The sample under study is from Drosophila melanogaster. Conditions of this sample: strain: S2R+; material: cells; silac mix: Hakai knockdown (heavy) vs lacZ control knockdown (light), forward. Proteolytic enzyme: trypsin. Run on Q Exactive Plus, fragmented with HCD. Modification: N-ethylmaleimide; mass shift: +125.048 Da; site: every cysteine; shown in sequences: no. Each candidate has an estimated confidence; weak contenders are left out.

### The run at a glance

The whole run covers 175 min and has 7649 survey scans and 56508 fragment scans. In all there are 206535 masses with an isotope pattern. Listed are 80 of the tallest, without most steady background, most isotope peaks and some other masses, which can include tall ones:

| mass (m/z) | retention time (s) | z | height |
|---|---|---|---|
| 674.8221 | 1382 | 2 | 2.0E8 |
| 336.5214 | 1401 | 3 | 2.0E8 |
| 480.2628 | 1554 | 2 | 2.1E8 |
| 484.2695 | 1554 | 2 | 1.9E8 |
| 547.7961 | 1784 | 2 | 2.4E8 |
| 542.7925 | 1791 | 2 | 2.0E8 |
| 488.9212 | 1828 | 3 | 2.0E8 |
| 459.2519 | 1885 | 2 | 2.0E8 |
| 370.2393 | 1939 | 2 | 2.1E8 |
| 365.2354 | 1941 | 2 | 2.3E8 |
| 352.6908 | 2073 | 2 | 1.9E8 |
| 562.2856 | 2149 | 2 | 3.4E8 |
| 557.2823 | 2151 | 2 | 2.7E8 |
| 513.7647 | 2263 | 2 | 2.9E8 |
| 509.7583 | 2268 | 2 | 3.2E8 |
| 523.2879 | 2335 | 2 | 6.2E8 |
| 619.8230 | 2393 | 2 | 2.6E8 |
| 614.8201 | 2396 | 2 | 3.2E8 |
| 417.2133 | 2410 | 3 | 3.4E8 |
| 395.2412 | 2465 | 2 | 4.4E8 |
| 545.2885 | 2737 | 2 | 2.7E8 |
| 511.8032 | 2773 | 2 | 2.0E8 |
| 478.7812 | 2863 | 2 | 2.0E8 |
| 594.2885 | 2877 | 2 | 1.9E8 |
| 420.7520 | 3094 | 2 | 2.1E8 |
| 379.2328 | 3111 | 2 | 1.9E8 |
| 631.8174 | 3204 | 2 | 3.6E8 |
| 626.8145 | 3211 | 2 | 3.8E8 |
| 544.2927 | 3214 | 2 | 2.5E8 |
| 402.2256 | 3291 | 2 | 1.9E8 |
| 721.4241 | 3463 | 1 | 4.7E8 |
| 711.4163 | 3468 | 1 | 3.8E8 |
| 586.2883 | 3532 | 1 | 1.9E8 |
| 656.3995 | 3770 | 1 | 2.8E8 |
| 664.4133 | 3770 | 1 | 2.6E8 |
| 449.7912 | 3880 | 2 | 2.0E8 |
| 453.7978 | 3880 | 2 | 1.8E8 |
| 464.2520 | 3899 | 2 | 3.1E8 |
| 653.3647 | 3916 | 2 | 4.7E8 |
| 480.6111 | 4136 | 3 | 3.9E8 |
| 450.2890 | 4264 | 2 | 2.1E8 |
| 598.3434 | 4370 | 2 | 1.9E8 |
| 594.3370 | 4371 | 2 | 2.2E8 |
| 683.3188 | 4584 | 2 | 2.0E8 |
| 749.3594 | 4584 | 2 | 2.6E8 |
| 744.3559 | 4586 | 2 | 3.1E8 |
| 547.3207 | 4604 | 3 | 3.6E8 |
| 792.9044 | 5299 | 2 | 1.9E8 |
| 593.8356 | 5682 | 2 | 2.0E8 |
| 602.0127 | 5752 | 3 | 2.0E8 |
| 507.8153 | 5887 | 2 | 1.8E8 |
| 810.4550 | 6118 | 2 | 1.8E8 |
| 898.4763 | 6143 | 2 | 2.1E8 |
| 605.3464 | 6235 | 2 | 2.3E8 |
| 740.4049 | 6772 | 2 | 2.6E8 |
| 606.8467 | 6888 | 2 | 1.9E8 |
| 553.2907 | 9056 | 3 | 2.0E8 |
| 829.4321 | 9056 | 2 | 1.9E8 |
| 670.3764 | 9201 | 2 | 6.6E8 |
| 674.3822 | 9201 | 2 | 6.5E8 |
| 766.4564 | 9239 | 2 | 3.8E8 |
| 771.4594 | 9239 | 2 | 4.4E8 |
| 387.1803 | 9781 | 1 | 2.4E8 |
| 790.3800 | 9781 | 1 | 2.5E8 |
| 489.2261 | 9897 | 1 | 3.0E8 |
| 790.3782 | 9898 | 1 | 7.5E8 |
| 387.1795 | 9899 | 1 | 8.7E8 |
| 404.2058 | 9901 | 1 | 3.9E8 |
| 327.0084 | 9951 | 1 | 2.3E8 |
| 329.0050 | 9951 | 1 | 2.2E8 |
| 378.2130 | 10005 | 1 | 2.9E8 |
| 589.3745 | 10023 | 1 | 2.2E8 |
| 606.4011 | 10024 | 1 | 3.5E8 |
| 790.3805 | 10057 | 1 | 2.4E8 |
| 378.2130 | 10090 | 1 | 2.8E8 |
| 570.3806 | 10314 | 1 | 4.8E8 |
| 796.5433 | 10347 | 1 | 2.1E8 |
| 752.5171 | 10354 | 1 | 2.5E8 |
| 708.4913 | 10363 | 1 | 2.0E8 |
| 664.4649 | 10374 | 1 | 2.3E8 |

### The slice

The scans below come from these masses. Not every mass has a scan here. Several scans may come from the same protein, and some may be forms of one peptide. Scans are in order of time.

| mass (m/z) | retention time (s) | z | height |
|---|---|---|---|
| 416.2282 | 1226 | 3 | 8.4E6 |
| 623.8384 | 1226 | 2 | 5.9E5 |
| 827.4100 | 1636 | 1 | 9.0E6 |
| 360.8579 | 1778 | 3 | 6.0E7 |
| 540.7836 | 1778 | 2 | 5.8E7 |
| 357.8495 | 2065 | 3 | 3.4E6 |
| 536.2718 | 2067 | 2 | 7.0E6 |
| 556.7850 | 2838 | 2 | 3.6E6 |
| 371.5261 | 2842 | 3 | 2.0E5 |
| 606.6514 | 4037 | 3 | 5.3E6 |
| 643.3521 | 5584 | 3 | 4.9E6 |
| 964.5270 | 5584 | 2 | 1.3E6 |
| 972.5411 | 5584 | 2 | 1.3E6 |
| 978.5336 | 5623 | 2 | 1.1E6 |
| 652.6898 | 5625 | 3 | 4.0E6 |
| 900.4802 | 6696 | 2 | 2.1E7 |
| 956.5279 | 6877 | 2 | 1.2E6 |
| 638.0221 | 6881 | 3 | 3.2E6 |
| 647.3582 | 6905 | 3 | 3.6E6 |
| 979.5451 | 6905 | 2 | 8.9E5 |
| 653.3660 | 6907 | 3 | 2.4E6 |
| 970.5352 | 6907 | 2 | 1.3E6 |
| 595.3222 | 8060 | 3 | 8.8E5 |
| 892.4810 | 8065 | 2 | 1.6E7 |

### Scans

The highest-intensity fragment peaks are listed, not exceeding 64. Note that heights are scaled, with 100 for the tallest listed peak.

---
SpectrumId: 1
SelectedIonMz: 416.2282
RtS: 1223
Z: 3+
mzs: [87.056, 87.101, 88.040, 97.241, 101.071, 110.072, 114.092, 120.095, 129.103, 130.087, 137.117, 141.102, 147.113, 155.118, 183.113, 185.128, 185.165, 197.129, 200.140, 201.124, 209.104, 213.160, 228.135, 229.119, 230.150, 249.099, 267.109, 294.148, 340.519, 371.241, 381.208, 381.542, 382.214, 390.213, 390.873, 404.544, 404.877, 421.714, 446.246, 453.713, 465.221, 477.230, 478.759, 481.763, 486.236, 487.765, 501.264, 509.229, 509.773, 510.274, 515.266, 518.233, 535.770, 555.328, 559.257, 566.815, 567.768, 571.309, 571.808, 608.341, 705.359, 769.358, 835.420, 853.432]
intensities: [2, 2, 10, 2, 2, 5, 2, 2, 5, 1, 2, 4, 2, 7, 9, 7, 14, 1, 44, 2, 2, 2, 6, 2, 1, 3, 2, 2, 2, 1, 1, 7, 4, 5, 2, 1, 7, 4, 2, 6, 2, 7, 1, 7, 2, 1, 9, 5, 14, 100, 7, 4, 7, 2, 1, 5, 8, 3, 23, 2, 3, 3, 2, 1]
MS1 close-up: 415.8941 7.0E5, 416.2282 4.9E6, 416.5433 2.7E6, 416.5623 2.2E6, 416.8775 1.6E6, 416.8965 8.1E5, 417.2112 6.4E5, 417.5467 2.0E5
Marked peaks: 185.128: y1; 555.328: y4; 382.214: y6++; 446.246: y7++; 481.763: y8++; 510.274: y9++; 340.519: y9+++; 566.815: y10++; 228.135: b2; 87.056: a1; 200.140: a2; 209.104: HA internal; 101.071: imm(Q); 110.072: imm(H)
Candidates:
#1 NIGAQHAFGR(+10.01)R(+10.01), 0.99
From: Adenosylhomocysteinase-like 1 (AhcyL1, Q9VZX9)

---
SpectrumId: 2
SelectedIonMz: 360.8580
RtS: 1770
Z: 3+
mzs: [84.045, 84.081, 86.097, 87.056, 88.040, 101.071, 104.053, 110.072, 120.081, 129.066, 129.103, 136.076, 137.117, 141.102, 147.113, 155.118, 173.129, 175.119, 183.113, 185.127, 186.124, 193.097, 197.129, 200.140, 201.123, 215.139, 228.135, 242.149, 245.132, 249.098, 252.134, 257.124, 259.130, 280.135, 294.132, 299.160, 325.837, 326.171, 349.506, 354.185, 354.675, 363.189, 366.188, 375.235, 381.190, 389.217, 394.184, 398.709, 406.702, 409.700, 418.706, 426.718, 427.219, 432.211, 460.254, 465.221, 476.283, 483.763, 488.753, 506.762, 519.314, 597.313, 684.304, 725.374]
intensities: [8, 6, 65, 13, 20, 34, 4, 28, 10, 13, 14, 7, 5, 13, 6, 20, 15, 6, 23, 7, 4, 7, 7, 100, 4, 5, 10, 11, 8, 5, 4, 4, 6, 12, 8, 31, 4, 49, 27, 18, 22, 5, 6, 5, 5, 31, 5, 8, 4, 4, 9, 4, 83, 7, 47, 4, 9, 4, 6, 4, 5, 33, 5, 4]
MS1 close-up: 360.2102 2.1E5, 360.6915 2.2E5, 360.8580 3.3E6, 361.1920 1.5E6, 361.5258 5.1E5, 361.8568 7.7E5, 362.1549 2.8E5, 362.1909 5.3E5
Compared with scan 1, this peptide measures about 166.11 Da lighter. Shared peaks include that scan's b2 and y1. Shifted by that mass, divided by the ion's charge: scan 1's y4 to 389.217 (y3 here), y6++ to 299.160 (y5++ here), y7++ to 363.189 (y6++ here), y8++ to 398.709 (y7++ here), y9++ to 427.219 (y8++ here).
Marked peaks: 185.127: y1; 242.149: y2; 389.217: y3; 460.254: y4; 597.313: y5; 299.160: y5++; 725.374: y6; 363.189: y6++; 398.709: y7++; 427.219: y8++; 483.763: y9++; 228.135: b2; 354.675: y6-NH3++; 418.706: y8-NH3++; 87.056: a1; 200.140: a2; 129.066: GA internal; 257.124: GAQ internal; 394.184: GAQH internal; 84.045: imm(Q-NH3); 86.097: imm(L/I); 101.071: imm(Q); 110.072: imm(H); 120.081: imm(F)
Candidates:
#1 NIGAQHAFGR(+10.01), 0.99
From: Adenosylhomocysteinase-like 1 (AhcyL1, Q9VZX9)

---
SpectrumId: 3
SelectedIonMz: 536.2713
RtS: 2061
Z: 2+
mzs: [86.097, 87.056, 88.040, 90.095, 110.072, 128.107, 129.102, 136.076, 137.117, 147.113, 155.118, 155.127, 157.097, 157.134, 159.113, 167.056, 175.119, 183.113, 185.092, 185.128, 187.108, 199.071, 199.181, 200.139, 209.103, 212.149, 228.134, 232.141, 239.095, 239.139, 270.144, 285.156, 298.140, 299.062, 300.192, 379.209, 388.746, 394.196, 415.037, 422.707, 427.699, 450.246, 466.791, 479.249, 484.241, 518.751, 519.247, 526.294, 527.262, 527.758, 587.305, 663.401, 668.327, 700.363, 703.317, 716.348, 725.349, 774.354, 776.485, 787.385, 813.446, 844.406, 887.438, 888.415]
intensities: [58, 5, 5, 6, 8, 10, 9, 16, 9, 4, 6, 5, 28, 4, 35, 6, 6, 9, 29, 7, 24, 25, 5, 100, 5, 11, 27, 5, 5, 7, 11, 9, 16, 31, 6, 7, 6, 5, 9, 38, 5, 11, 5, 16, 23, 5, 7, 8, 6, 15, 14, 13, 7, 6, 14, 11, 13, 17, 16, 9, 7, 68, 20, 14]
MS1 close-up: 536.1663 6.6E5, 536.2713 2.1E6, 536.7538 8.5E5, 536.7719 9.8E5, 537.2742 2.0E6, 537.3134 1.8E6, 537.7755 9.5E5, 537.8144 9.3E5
Relative to scan 2, this peptide measures about 9.02 Da lighter. The peaks in common include scan 2's b2. Shifted by that mass, divided by the ion's charge: scan 2's y6 to 716.348, y7++ to 394.196, y8++ to 422.707, y9++ to 479.249.
Marked peaks: 175.119: y1; 232.141: y2; 379.209: y3; 450.246: y4; 587.305: y5; 716.348: y6; 787.385: y7; 394.196: y7++; 844.406: y8; 422.707: y8++; 479.249: y9++; 228.134: b2; 285.156: b3; 87.056: a1; 200.139: a2; 527.262: p-H2O++; 527.758: p-NH3++; 209.103: HA internal; 86.097: imm(L/I); 110.072: imm(H)
Candidates:
#1 NIGAQ(+0.98)HAFGR, 0.99
From: Adenosylhomocysteinase-like 1 (AhcyL1, Q9VZX9)

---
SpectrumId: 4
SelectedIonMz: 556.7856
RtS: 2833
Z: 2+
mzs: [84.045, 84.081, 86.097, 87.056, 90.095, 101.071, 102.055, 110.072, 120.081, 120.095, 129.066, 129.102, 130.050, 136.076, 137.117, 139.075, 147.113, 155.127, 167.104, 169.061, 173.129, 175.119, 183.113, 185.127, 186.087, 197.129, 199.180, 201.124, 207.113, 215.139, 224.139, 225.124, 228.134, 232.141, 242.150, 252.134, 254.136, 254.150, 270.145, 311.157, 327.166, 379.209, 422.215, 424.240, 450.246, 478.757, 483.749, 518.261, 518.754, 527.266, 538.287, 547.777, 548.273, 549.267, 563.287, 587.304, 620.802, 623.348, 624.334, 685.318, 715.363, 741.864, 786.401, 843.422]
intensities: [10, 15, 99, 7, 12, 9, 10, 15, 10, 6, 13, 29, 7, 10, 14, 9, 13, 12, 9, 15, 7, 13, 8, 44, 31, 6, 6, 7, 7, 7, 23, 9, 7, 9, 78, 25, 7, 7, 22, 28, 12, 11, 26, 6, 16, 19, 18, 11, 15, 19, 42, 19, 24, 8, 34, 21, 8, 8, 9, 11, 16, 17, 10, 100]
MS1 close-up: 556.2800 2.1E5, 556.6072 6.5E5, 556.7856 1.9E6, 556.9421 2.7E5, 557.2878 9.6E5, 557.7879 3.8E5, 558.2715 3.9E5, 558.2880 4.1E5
Against scan 3, this peptide measures about 41.03 Da heavier. Shared peaks include scan 3's y1, y2, y3, y4 and y5.
Marked peaks: 175.119: y1; 232.141: y2; 379.209: y3; 450.246: y4; 587.304: y5; 715.363: y6; 786.401: y7; 843.422: y8; 422.215: y8++; 478.757: y9++; 270.145: b2; 327.166: b3; 252.134: b2-H2O; 129.066: a1; 242.150: a2; 547.777: p-H2O++; 548.273: p-NH3++; 84.045: imm(Q-NH3); 86.097: imm(L/I); 87.056: imm(N); 101.071: imm(Q); 110.072: imm(H); 120.081: imm(F)
Candidates:
#1 (+42.01)-NIGAQHAFGR, 0.85
From: Adenosylhomocysteinase-like 1 (AhcyL1, Q9VZX9)

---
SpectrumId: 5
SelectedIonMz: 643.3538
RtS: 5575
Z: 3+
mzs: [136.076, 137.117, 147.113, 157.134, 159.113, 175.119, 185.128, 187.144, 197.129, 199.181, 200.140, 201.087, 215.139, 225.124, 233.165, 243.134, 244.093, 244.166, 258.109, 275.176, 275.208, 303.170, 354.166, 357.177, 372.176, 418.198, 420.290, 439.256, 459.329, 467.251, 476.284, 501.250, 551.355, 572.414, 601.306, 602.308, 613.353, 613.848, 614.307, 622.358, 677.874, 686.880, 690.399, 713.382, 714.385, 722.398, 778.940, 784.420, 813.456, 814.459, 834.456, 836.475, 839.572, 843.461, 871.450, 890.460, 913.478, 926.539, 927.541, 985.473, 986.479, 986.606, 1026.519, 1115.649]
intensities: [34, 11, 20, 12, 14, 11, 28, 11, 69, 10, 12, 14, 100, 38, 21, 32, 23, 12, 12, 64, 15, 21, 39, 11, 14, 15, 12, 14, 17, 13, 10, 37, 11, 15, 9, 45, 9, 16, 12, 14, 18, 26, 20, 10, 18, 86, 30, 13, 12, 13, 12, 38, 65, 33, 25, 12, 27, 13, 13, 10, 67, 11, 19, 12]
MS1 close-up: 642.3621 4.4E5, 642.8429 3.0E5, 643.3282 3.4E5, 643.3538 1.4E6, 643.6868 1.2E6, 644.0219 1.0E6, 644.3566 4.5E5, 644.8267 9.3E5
Marked peaks: 147.113: y1; 275.208: y2; 459.329: y4; 572.414: y5; 839.572: y8; 420.290: y8++; 986.606: y9; 1115.649: y10; 622.358: y11++; 686.880: y12++; 722.398: y13++; 778.940: y14++; 843.461: y15++; 243.134: b2; 372.176: b3; 613.353: y11-H2O++; 613.848: y11-NH3++; 677.874: y12-H2O++; 690.399: y13-CH4SO++; 834.456: y15-H2O++; 225.124: b2-H2O; 354.166: b3-H2O; 467.251: b4-H2O; 215.139: a2; 157.134: IA-CO internal; 185.128: IA internal; 201.087: AE internal; 258.109: EQ internal
Candidates:
#1 EIEIAEQEM(+15.99)PGIIALKK, 0.99
From: Adenosylhomocysteinase-like 1 (AhcyL1, Q9VZX9)

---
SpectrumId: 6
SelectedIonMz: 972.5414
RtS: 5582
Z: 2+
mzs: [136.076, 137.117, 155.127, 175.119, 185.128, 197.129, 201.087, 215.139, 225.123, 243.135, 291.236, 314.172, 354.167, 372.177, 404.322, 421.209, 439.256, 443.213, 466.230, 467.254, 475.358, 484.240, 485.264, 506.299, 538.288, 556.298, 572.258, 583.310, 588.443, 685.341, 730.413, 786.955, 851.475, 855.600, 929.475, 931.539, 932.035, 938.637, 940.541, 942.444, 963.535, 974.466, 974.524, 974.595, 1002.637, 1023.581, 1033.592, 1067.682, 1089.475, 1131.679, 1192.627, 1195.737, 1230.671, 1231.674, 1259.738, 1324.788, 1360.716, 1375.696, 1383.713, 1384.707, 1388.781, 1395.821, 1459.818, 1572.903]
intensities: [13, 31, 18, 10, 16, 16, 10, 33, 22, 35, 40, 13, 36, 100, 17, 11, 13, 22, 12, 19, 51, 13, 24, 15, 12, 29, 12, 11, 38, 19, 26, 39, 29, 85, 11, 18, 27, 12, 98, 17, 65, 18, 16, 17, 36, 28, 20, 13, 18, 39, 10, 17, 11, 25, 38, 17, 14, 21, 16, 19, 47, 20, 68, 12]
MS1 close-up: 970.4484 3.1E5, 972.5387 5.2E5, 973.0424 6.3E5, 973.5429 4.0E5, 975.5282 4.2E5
Compared with scan 5, the neutral mass is about 16.03 Da heavier. Shared peaks include that scan's b2 and b3. Shifted by that mass: scan 5's y2 to 291.236, y4 to 475.358, y5 to 588.443, y8 to 855.600, y9 to 1002.637.
Marked peaks: 155.127: y1; 291.236: y2; 404.322: y3; 475.358: y4; 588.443: y5; 855.600: y8; 1002.637: y9; 1131.679: y10; 1259.738: y11; 1388.781: y12; 1459.818: y13; 730.413: y13++; 1572.903: y14; 786.955: y14++; 851.475: y15++; 243.135: b2; 372.177: b3; 485.264: b4; 556.298: b5; 685.341: b6; 942.444: b8; 1089.475: b9; 137.117: y1-H2O; 938.637: y9-CH4SO; 1067.682: y10-CH4SO; 1195.737: y11-CH4SO; 1324.788: y12-CH4SO; 1395.821: y13-CH4SO; 225.123: b2-H2O; 354.167: b3-H2O; 467.254: b4-H2O; 538.288: b5-H2O; 215.139: a2; 940.541: p-CH4SO++; 963.535: p-H2O++; 185.128: IA internal; 201.087: AE internal; 314.172: EIA internal; 443.213: EIAE internal
Candidates:
#1 EIEIAEQEM(+15.99)PGIIALK(+8.01)K(+8.01), 0.99
From: Adenosylhomocysteinase-like 1 (AhcyL1, Q9VZX9)

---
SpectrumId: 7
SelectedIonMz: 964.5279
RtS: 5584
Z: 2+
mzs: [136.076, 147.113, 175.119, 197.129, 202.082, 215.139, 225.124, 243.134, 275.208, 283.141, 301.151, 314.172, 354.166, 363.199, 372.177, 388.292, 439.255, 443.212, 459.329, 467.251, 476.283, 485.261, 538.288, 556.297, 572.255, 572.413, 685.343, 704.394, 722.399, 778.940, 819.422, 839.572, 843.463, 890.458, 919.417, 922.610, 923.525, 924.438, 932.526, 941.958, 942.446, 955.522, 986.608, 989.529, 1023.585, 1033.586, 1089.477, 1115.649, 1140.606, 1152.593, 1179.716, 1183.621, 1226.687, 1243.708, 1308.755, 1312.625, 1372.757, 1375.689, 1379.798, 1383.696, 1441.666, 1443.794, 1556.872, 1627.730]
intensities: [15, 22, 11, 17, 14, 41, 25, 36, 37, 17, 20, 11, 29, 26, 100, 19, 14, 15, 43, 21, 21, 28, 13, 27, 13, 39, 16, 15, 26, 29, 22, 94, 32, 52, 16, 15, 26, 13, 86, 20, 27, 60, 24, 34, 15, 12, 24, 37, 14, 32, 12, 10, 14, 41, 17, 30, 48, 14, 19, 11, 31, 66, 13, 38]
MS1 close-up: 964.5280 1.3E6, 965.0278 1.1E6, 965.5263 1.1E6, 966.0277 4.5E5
Same neutral mass as scan 5, at another charge and at about the same time. Recurring here: scan 5's y4, y5, y8, y9, y10, y13++, y14++ and y15++.
Marked peaks: 147.113: y1; 275.208: y2; 388.292: y3; 459.329: y4; 572.413: y5; 839.572: y8; 986.608: y9; 1115.649: y10; 1243.708: y11; 1372.757: y12; 1443.794: y13; 722.399: y13++; 1556.872: y14; 778.940: y14++; 843.463: y15++; 243.134: b2; 372.177: b3; 485.261: b4; 556.297: b5; 685.343: b6; 942.446: b8; 1089.477: b9; 922.610: y9-CH4SO; 1179.716: y11-CH4SO; 1226.687: y11-NH3; 1308.755: y12-CH4SO; 1379.798: y13-CH4SO; 225.124: b2-H2O; 354.166: b3-H2O; 467.251: b4-H2O; 538.288: b5-H2O; 924.438: b8-H2O; 215.139: a2; 932.526: p-CH4SO++; 955.522: p-H2O++; 314.172: EIA internal; 443.212: EIAE internal
Candidates:
#1 EIEIAEQEM(+15.99)PGIIALKK, 0.99
From: Adenosylhomocysteinase-like 1 (AhcyL1, Q9VZX9)

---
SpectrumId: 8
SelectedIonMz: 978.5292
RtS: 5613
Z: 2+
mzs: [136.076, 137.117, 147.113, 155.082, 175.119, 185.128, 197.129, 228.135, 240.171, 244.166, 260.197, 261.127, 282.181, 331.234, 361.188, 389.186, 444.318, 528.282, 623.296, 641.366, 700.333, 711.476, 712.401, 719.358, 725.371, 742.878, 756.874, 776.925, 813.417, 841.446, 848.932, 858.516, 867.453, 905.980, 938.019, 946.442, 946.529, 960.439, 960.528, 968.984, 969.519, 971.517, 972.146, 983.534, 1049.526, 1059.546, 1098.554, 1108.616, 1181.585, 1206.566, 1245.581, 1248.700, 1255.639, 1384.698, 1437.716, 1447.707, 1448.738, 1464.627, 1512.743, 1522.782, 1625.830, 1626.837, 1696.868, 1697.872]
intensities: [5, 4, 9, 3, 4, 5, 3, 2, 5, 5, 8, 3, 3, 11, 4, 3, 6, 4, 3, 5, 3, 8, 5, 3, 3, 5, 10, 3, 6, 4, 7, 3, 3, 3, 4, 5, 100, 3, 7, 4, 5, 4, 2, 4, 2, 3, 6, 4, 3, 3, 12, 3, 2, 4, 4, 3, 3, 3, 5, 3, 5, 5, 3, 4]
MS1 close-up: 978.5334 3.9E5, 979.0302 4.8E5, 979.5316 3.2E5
Marked peaks: 147.113: y1; 260.197: y2; 331.234: y3; 444.318: y4; 711.476: y7; 858.516: y8; 528.282: b4; 641.366: b5; 712.401: b6; 841.446: b7; 1098.554: b9; 1245.581: b10; 623.296: b10++; 700.333: b12++; 1512.743: b13; 756.874: b13++; 1625.830: b14; 813.417: b14++; 1696.868: b15; 848.932: b15++; 1181.585: b10-CH4SO; 1448.738: b13-CH4SO; 946.529: p-CH4SO++; 1626.837: b14 isotope; 1697.872: b15 isotope
Candidates:
#1 REIEIAEQEM(+15.99)PGIIALK, 0.99
From: Adenosylhomocysteinase-like 1 (AhcyL1, Q9VZX9)

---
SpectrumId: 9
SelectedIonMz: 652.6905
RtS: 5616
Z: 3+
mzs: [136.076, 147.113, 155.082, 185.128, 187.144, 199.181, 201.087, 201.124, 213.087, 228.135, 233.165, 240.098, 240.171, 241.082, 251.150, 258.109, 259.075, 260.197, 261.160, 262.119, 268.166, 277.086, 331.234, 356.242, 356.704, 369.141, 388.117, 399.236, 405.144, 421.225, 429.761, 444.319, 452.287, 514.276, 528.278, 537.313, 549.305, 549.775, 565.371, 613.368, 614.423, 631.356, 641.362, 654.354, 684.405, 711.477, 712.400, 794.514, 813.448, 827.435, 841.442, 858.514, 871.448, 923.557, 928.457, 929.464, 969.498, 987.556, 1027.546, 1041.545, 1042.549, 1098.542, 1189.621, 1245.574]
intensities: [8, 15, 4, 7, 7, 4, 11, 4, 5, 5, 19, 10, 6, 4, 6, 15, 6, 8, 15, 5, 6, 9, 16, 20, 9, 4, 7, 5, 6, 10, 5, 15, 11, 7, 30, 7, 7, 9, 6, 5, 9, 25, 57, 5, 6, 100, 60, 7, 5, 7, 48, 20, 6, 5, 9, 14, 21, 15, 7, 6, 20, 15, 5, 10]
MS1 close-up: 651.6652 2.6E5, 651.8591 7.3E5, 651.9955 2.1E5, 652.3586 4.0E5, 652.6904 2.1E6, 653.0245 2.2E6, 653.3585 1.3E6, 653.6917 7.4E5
The same neutral mass as scan 8, in a different charge state and at about the same time. Recurring here: scan 8's b9, b10, y1, y2, y3, y4, y7 and y8.
Marked peaks: 147.113: y1; 260.197: y2; 331.234: y3; 444.319: y4; 614.423: y6; 711.477: y7; 356.242: y7++; 858.514: y8; 429.761: y8++; 987.556: y9; 399.236: b3; 528.278: b4; 641.362: b5; 712.400: b6; 356.704: b6++; 841.442: b7; 421.225: b7++; 969.498: b8; 1098.542: b9; 549.775: b9++; 1245.574: b10; 794.514: y8-CH4SO; 923.557: y9-CH4SO; 549.305: y10-H2O++; 827.435: y15-NH3++; 613.368: a5; 684.405: a6; 813.448: a7; 631.356: p-CH4SO+++; 155.082: PG internal; 185.128: IA internal; 201.087: AE internal; 240.098: EQ-H2O internal; 258.109: EQ internal; 259.075: EM(+15.99)-H2O internal; 268.166: PGI internal; 277.086: EM(+15.99) internal; 405.144: QEM(+15.99) internal; 452.287: PGIIA internal; 565.371: PGIIAL internal
Candidates:
#1 REIEIAEQEM(+15.99)PGIIALK, 0.99
From: Adenosylhomocysteinase-like 1 (AhcyL1, Q9VZX9)

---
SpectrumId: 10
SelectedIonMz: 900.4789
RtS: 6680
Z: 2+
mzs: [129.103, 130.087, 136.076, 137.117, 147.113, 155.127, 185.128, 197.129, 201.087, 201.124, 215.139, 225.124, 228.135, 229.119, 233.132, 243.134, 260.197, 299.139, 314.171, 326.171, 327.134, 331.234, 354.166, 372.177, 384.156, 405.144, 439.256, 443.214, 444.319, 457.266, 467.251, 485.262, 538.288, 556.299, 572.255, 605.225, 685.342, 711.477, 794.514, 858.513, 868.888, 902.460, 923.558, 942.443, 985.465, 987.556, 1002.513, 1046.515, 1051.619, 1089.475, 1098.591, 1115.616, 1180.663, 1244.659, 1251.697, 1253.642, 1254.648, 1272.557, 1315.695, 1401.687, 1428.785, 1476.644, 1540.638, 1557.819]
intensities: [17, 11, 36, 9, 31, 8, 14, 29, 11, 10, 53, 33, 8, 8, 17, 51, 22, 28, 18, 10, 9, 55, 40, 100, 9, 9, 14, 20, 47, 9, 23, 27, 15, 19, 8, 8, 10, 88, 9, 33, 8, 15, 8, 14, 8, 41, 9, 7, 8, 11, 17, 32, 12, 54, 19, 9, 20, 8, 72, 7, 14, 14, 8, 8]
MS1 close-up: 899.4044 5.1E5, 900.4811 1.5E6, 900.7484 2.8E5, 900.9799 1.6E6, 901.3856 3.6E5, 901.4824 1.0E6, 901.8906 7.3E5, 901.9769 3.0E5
Relative to scan 5, this peptide measures about 128.10 Da lighter. The peaks in common include scan 5's b2, b3 and y1. Moved by the same mass: scan 5's y4 to 331.234 (y3 here), y5 to 444.319 (y4 here), y8 to 711.477 (y7 here), y9 to 858.513 (y8 here), y10 to 987.556 (y9 here).
Marked peaks: 147.113: y1; 260.197: y2; 331.234: y3; 444.319: y4; 711.477: y7; 858.513: y8; 987.556: y9; 1115.616: y10; 1244.659: y11; 1315.695: y12; 1428.785: y13; 1557.819: y14; 243.134: b2; 372.177: b3; 485.262: b4; 556.299: b5; 685.342: b6; 942.443: b8; 1089.475: b9; 129.103: y1-H2O; 130.087: y1-NH3; 794.514: y8-CH4SO; 923.558: y9-CH4SO; 1051.619: y10-CH4SO; 1098.591: y10-NH3; 1180.663: y11-CH4SO; 1251.697: y12-CH4SO; 225.124: b2-H2O; 354.166: b3-H2O; 467.251: b4-H2O; 538.288: b5-H2O; 215.139: a2; 457.266: a4; 185.128: IA internal; 201.087: AE internal; 314.171: EIA internal; 405.144: QEM(+15.99) internal; 443.214: EIAE internal
Candidates:
#1 EIEIAEQEM(+15.99)PGIIALK, 0.99
From: Adenosylhomocysteinase-like 1 (AhcyL1, Q9VZX9)

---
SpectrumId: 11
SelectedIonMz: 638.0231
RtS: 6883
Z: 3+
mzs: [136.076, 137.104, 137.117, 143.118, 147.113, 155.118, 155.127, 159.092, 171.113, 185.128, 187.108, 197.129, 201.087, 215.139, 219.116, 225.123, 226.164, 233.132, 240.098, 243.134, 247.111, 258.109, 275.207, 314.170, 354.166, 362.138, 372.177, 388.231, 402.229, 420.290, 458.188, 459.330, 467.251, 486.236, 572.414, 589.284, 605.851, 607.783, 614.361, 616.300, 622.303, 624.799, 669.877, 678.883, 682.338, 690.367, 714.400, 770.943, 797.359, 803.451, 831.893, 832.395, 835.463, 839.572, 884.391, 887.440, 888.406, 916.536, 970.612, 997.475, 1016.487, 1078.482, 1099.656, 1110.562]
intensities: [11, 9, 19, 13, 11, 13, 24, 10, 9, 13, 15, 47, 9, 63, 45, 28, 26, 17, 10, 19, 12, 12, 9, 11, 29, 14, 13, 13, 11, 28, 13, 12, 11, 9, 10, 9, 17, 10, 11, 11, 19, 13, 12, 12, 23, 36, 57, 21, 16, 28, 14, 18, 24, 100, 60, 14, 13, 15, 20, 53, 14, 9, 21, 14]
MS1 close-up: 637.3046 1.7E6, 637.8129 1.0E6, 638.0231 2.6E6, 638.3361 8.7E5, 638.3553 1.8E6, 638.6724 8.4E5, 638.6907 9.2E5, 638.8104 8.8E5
Compared with scan 5, the neutral mass is about 15.99 Da lighter. Shared peaks include scan 5's b2, b3, y1, y2, y4, y5, y8 and y8++. Shifted by that mass, divided by the ion's charge: scan 5's y9 to 970.612, y10 to 1099.656, y11++ to 614.361, y12++ to 678.883, y13++ to 714.400.
Marked peaks: 147.113: y1; 275.207: y2; 459.330: y4; 572.414: y5; 839.572: y8; 420.290: y8++; 970.612: y9; 1099.656: y10; 614.361: y11++; 678.883: y12++; 714.400: y13++; 770.943: y14++; 835.463: y15++; 243.134: b2; 372.177: b3; 605.851: y11-NH3++; 669.877: y12-H2O++; 225.123: b2-H2O; 354.166: b3-H2O; 467.251: b4-H2O; 215.139: a2; 143.118: GI-CO internal; 171.113: GI internal; 185.128: IA internal; 201.087: AE internal; 240.098: EQ-H2O internal; 258.109: EQ internal; 314.170: EIA internal; 458.188: AEQE internal
Candidates:
#1 EIEIAEQEMPGIIALKK, 0.99
From: Adenosylhomocysteinase-like 1 (AhcyL1, Q9VZX9)

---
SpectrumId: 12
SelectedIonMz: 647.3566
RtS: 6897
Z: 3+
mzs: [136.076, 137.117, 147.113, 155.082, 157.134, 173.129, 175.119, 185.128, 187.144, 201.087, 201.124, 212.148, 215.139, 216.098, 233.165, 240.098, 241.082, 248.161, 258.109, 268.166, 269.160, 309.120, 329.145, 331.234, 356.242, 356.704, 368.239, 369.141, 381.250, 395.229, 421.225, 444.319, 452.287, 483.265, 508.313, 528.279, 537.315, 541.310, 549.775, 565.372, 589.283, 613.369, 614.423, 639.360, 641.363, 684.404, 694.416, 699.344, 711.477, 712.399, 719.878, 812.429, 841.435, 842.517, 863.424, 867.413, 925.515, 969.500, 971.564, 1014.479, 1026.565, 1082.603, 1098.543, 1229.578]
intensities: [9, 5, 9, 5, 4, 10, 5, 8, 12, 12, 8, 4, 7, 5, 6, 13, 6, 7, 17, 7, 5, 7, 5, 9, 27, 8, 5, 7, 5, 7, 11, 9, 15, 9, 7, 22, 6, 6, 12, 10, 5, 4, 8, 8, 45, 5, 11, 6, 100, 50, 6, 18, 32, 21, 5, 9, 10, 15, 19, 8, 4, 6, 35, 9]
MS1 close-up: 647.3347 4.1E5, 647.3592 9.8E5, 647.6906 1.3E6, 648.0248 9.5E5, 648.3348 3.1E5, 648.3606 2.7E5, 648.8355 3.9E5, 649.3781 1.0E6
Compared with scan 8, the neutral mass is about 16.00 Da lighter. Shared peaks include that scan's b5, b6, b7, b9, y1, y3, y4 and y7. Shifted by that mass: that scan's b10 to 1229.578, y8 to 842.517.
Marked peaks: 147.113: y1; 331.234: y3; 444.319: y4; 614.423: y6; 711.477: y7; 356.242: y7++; 842.517: y8; 971.564: y9; 528.279: b4; 641.363: b5; 712.399: b6; 356.704: b6++; 841.435: b7; 421.225: b7++; 969.500: b8; 1098.543: b9; 549.775: b9++; 1229.578: b10; 541.310: y10-H2O++; 613.369: a5; 684.404: a6; 155.082: PG internal; 157.134: IA-CO internal; 185.128: IA internal; 201.087: AE internal; 240.098: EQ-H2O internal; 258.109: EQ internal; 268.166: PGI internal; 329.145: AEQ internal; 381.250: PGII internal; 452.287: PGIIA internal; 565.372: PGIIAL internal
Candidates:
#1 REIEIAEQEMPGIIALK, 0.99
From: Adenosylhomocysteinase-like 1 (AhcyL1, Q9VZX9)

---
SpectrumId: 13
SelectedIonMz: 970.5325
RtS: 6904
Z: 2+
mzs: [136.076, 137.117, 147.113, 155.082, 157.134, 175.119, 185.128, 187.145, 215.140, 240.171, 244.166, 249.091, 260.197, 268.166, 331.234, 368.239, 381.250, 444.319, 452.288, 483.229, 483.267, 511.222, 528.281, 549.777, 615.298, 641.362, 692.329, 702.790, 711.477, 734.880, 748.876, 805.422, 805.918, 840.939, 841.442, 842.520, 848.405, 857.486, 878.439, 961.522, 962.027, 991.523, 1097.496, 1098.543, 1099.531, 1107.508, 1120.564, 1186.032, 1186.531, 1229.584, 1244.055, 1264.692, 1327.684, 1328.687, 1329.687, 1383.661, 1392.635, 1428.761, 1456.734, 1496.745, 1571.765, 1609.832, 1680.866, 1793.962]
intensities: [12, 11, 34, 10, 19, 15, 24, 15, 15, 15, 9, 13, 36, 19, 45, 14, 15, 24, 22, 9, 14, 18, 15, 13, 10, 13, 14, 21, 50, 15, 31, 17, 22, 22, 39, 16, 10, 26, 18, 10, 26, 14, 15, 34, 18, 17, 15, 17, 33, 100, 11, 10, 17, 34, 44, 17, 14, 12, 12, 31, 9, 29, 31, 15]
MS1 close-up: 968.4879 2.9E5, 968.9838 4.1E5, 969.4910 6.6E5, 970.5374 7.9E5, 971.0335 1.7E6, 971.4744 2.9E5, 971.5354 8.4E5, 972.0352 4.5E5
Same neutral mass as scan 12, in a different charge state and at about the same time. Recurring here: that scan's b9, b9++, b10, y1, y3, y4, y7 and y8.
Marked peaks: 147.113: y1; 260.197: y2; 331.234: y3; 444.319: y4; 711.477: y7; 842.520: y8; 528.281: b4; 641.362: b5; 841.442: b7; 1098.543: b9; 549.777: b9++; 1229.584: b10; 615.298: b10++; 1383.661: b12; 692.329: b12++; 1496.745: b13; 748.876: b13++; 1609.832: b14; 805.422: b14++; 1680.866: b15; 840.939: b15++; 1793.962: b16; 961.522: p-H2O++; 962.027: p-NH3++; 155.082: PG internal; 157.134: IA-CO internal; 185.128: IA internal; 268.166: PGI internal; 381.250: PGII internal; 452.288: PGIIA internal; 805.918: b14++ isotope
Candidates:
#1 REIEIAEQEMPGIIALK, 0.99
From: Adenosylhomocysteinase-like 1 (AhcyL1, Q9VZX9)

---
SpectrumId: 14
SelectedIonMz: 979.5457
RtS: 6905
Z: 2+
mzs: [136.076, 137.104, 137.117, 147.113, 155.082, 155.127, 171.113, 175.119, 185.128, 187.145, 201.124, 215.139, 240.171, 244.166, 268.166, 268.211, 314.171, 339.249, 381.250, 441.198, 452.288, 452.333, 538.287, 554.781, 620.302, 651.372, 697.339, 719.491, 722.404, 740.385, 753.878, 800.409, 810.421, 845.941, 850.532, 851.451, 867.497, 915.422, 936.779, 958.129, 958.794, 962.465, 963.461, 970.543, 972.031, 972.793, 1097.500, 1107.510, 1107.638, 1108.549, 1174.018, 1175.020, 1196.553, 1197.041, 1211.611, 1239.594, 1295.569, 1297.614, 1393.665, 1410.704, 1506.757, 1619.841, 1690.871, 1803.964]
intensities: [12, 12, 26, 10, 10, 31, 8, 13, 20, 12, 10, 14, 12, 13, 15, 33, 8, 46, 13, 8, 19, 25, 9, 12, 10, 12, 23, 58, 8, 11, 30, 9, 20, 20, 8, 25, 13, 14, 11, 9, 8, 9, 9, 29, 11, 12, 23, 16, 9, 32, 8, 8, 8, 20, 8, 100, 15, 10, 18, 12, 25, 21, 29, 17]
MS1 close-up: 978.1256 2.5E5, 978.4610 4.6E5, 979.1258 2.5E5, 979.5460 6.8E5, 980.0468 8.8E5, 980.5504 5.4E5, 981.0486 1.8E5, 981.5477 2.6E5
Marked peaks: 155.127: y1; 268.211: y2; 339.249: y3; 452.333: y4; 719.491: y7; 850.532: y8; 1107.638: y10; 538.287: b4; 651.372: b5; 722.404: b6; 851.451: b7; 1108.549: b9; 554.781: b9++; 1239.594: b10; 620.302: b10++; 1393.665: b12; 697.339: b12++; 1506.757: b13; 753.878: b13++; 1619.841: b14; 810.421: b14++; 1690.871: b15; 845.941: b15++; 1803.964: b16; 137.117: y1-H2O; 268.166: a2; 381.250: a3; 970.543: p-H2O++; 155.082: PG internal; 171.113: GI internal; 185.128: IA internal; 314.171: EIA internal; 452.288: PGIIA internal
Candidates:
#1 R(+10.01)EIEIAEQEMPGIIALK(+8.01), 0.99
From: Adenosylhomocysteinase-like 1 (AhcyL1, Q9VZX9)

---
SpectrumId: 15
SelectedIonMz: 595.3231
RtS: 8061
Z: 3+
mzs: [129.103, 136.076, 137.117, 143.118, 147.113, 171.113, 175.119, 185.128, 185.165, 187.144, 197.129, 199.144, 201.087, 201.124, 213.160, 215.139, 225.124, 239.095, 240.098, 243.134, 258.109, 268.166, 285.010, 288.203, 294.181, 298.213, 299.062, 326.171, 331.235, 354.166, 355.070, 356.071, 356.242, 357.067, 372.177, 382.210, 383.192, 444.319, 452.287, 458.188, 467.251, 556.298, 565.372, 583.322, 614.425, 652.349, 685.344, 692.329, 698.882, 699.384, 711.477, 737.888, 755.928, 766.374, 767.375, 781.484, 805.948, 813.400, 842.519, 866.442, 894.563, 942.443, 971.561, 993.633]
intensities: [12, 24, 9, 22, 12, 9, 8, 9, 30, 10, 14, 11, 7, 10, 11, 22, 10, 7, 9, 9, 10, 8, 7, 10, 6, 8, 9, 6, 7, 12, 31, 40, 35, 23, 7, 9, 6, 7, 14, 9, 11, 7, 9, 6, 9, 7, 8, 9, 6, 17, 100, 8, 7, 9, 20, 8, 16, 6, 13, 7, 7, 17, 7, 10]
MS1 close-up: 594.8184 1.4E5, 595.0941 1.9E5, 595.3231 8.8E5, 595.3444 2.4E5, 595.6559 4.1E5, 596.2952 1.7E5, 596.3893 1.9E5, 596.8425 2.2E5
Against scan 10, the neutral mass is about 16.00 Da lighter. Shared peaks include that scan's b3, b5, b6, b8, y1, y3, y4 and y7. Moved by the same mass: scan 10's y8 to 842.519, y9 to 971.561.
Marked peaks: 147.113: y1; 331.235: y3; 444.319: y4; 614.425: y6; 711.477: y7; 356.242: y7++; 842.519: y8; 971.561: y9; 243.134: b2; 372.177: b3; 556.298: b5; 685.344: b6; 813.400: b7; 942.443: b8; 129.103: y1-H2O; 225.124: b2-H2O; 354.166: b3-H2O; 467.251: b4-H2O; 215.139: a2; 268.166: PGI internal; 298.213: IIA internal; 452.287: PGIIA internal; 458.188: AEQE internal; 565.372: PGIIAL internal
Candidates:
#1 EIEIAEQEMPGIIALK, 0.99
From: Adenosylhomocysteinase-like 1 (AhcyL1, Q9VZX9)

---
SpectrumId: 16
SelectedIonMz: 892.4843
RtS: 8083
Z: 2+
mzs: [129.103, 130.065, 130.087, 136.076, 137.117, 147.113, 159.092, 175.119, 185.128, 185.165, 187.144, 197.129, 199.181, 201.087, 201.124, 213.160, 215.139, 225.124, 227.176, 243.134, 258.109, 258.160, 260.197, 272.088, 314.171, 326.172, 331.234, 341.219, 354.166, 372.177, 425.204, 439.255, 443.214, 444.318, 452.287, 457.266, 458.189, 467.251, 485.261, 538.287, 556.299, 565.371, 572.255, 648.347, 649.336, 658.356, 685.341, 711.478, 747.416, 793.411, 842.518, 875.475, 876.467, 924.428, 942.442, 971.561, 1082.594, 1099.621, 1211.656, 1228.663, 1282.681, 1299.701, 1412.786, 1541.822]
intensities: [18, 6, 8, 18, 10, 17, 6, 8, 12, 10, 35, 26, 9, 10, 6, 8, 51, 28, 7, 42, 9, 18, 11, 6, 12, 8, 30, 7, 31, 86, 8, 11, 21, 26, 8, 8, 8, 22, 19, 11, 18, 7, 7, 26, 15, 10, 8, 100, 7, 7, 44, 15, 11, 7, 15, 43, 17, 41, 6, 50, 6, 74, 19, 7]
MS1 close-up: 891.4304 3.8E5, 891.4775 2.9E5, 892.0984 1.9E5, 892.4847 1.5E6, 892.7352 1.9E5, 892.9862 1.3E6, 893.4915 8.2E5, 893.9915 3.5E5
Same neutral mass as scan 15, in a different charge state and at about the same time. The peaks in common include that scan's b6, b8, y1, y3, y4, y7, y8 and y9.
Marked peaks: 147.113: y1; 260.197: y2; 331.234: y3; 444.318: y4; 711.478: y7; 842.518: y8; 971.561: y9; 1099.621: y10; 1228.663: y11; 1299.701: y12; 1412.786: y13; 1541.822: y14; 243.134: b2; 372.177: b3; 485.261: b4; 556.299: b5; 685.341: b6; 942.442: b8; 129.103: y1-H2O; 130.087: y1-NH3; 1082.594: y10-NH3; 1282.681: y12-NH3; 225.124: b2-H2O; 354.166: b3-H2O; 467.251: b4-H2O; 538.287: b5-H2O; 924.428: b8-H2O; 215.139: a2; 457.266: a4; 185.128: IA internal; 199.181: II-CO internal; 201.087: AE internal; 227.176: II internal; 258.109: EQ internal; 314.171: EIA internal; 443.214: EIAE internal; 452.287: PGIIA internal; 458.189: AEQE internal; 565.371: PGIIAL internal
Candidates:
#1 EIEIAEQEMPGIIALK, 0.99
From: Adenosylhomocysteinase-like 1 (AhcyL1, Q9VZX9)

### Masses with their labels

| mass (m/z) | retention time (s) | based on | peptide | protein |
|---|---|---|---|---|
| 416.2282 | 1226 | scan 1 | NIGAQHAFGR(+10.01)R(+10.01) | AhcyL1 |
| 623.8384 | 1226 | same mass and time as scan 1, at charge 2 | NIGAQHAFGR(+10.01)R(+10.01) | AhcyL1 |
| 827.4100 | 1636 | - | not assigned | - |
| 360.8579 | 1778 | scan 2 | NIGAQHAFGR(+10.01) | AhcyL1 |
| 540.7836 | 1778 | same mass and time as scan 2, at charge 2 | NIGAQHAFGR(+10.01) | AhcyL1 |
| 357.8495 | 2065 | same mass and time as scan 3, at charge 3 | NIGAQ(+0.98)HAFGR | AhcyL1 |
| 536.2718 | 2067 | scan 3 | NIGAQ(+0.98)HAFGR | AhcyL1 |
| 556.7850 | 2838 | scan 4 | (+42.01)-NIGAQHAFGR | AhcyL1 |
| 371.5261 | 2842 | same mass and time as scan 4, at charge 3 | (+42.01)-NIGAQHAFGR | AhcyL1 |
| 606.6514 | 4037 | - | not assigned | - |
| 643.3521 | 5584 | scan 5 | EIEIAEQEM(+15.99)PGIIALKK | AhcyL1 |
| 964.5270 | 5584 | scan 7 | EIEIAEQEM(+15.99)PGIIALKK | AhcyL1 |
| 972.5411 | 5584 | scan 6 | EIEIAEQEM(+15.99)PGIIALK(+8.01)K(+8.01) | AhcyL1 |
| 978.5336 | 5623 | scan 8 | REIEIAEQEM(+15.99)PGIIALK | AhcyL1 |
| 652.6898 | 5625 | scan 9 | REIEIAEQEM(+15.99)PGIIALK | AhcyL1 |
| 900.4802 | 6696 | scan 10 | EIEIAEQEM(+15.99)PGIIALK | AhcyL1 |
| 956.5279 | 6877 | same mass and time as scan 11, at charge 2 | EIEIAEQEMPGIIALKK | AhcyL1 |
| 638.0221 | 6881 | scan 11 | EIEIAEQEMPGIIALKK | AhcyL1 |
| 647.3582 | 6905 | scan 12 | REIEIAEQEMPGIIALK | AhcyL1 |
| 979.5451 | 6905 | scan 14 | R(+10.01)EIEIAEQEMPGIIALK(+8.01) | AhcyL1 |
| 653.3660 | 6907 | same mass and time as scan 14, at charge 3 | R(+10.01)EIEIAEQEMPGIIALK(+8.01) | AhcyL1 |
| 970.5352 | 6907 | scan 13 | REIEIAEQEMPGIIALK | AhcyL1 |
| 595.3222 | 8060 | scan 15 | EIEIAEQEMPGIIALK | AhcyL1 |
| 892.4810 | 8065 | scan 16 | EIEIAEQEMPGIIALK | AhcyL1 |

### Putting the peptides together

- Scans 1, 2, 3, 4, 5, 6, 7, 8, 9, 10, 11, 12, 13, 14, 15 and 16: 5 peptides of Adenosylhomocysteinase-like 1 (AhcyL1, Q9VZX9). These scans cover residues 99-126 of its 521 residues.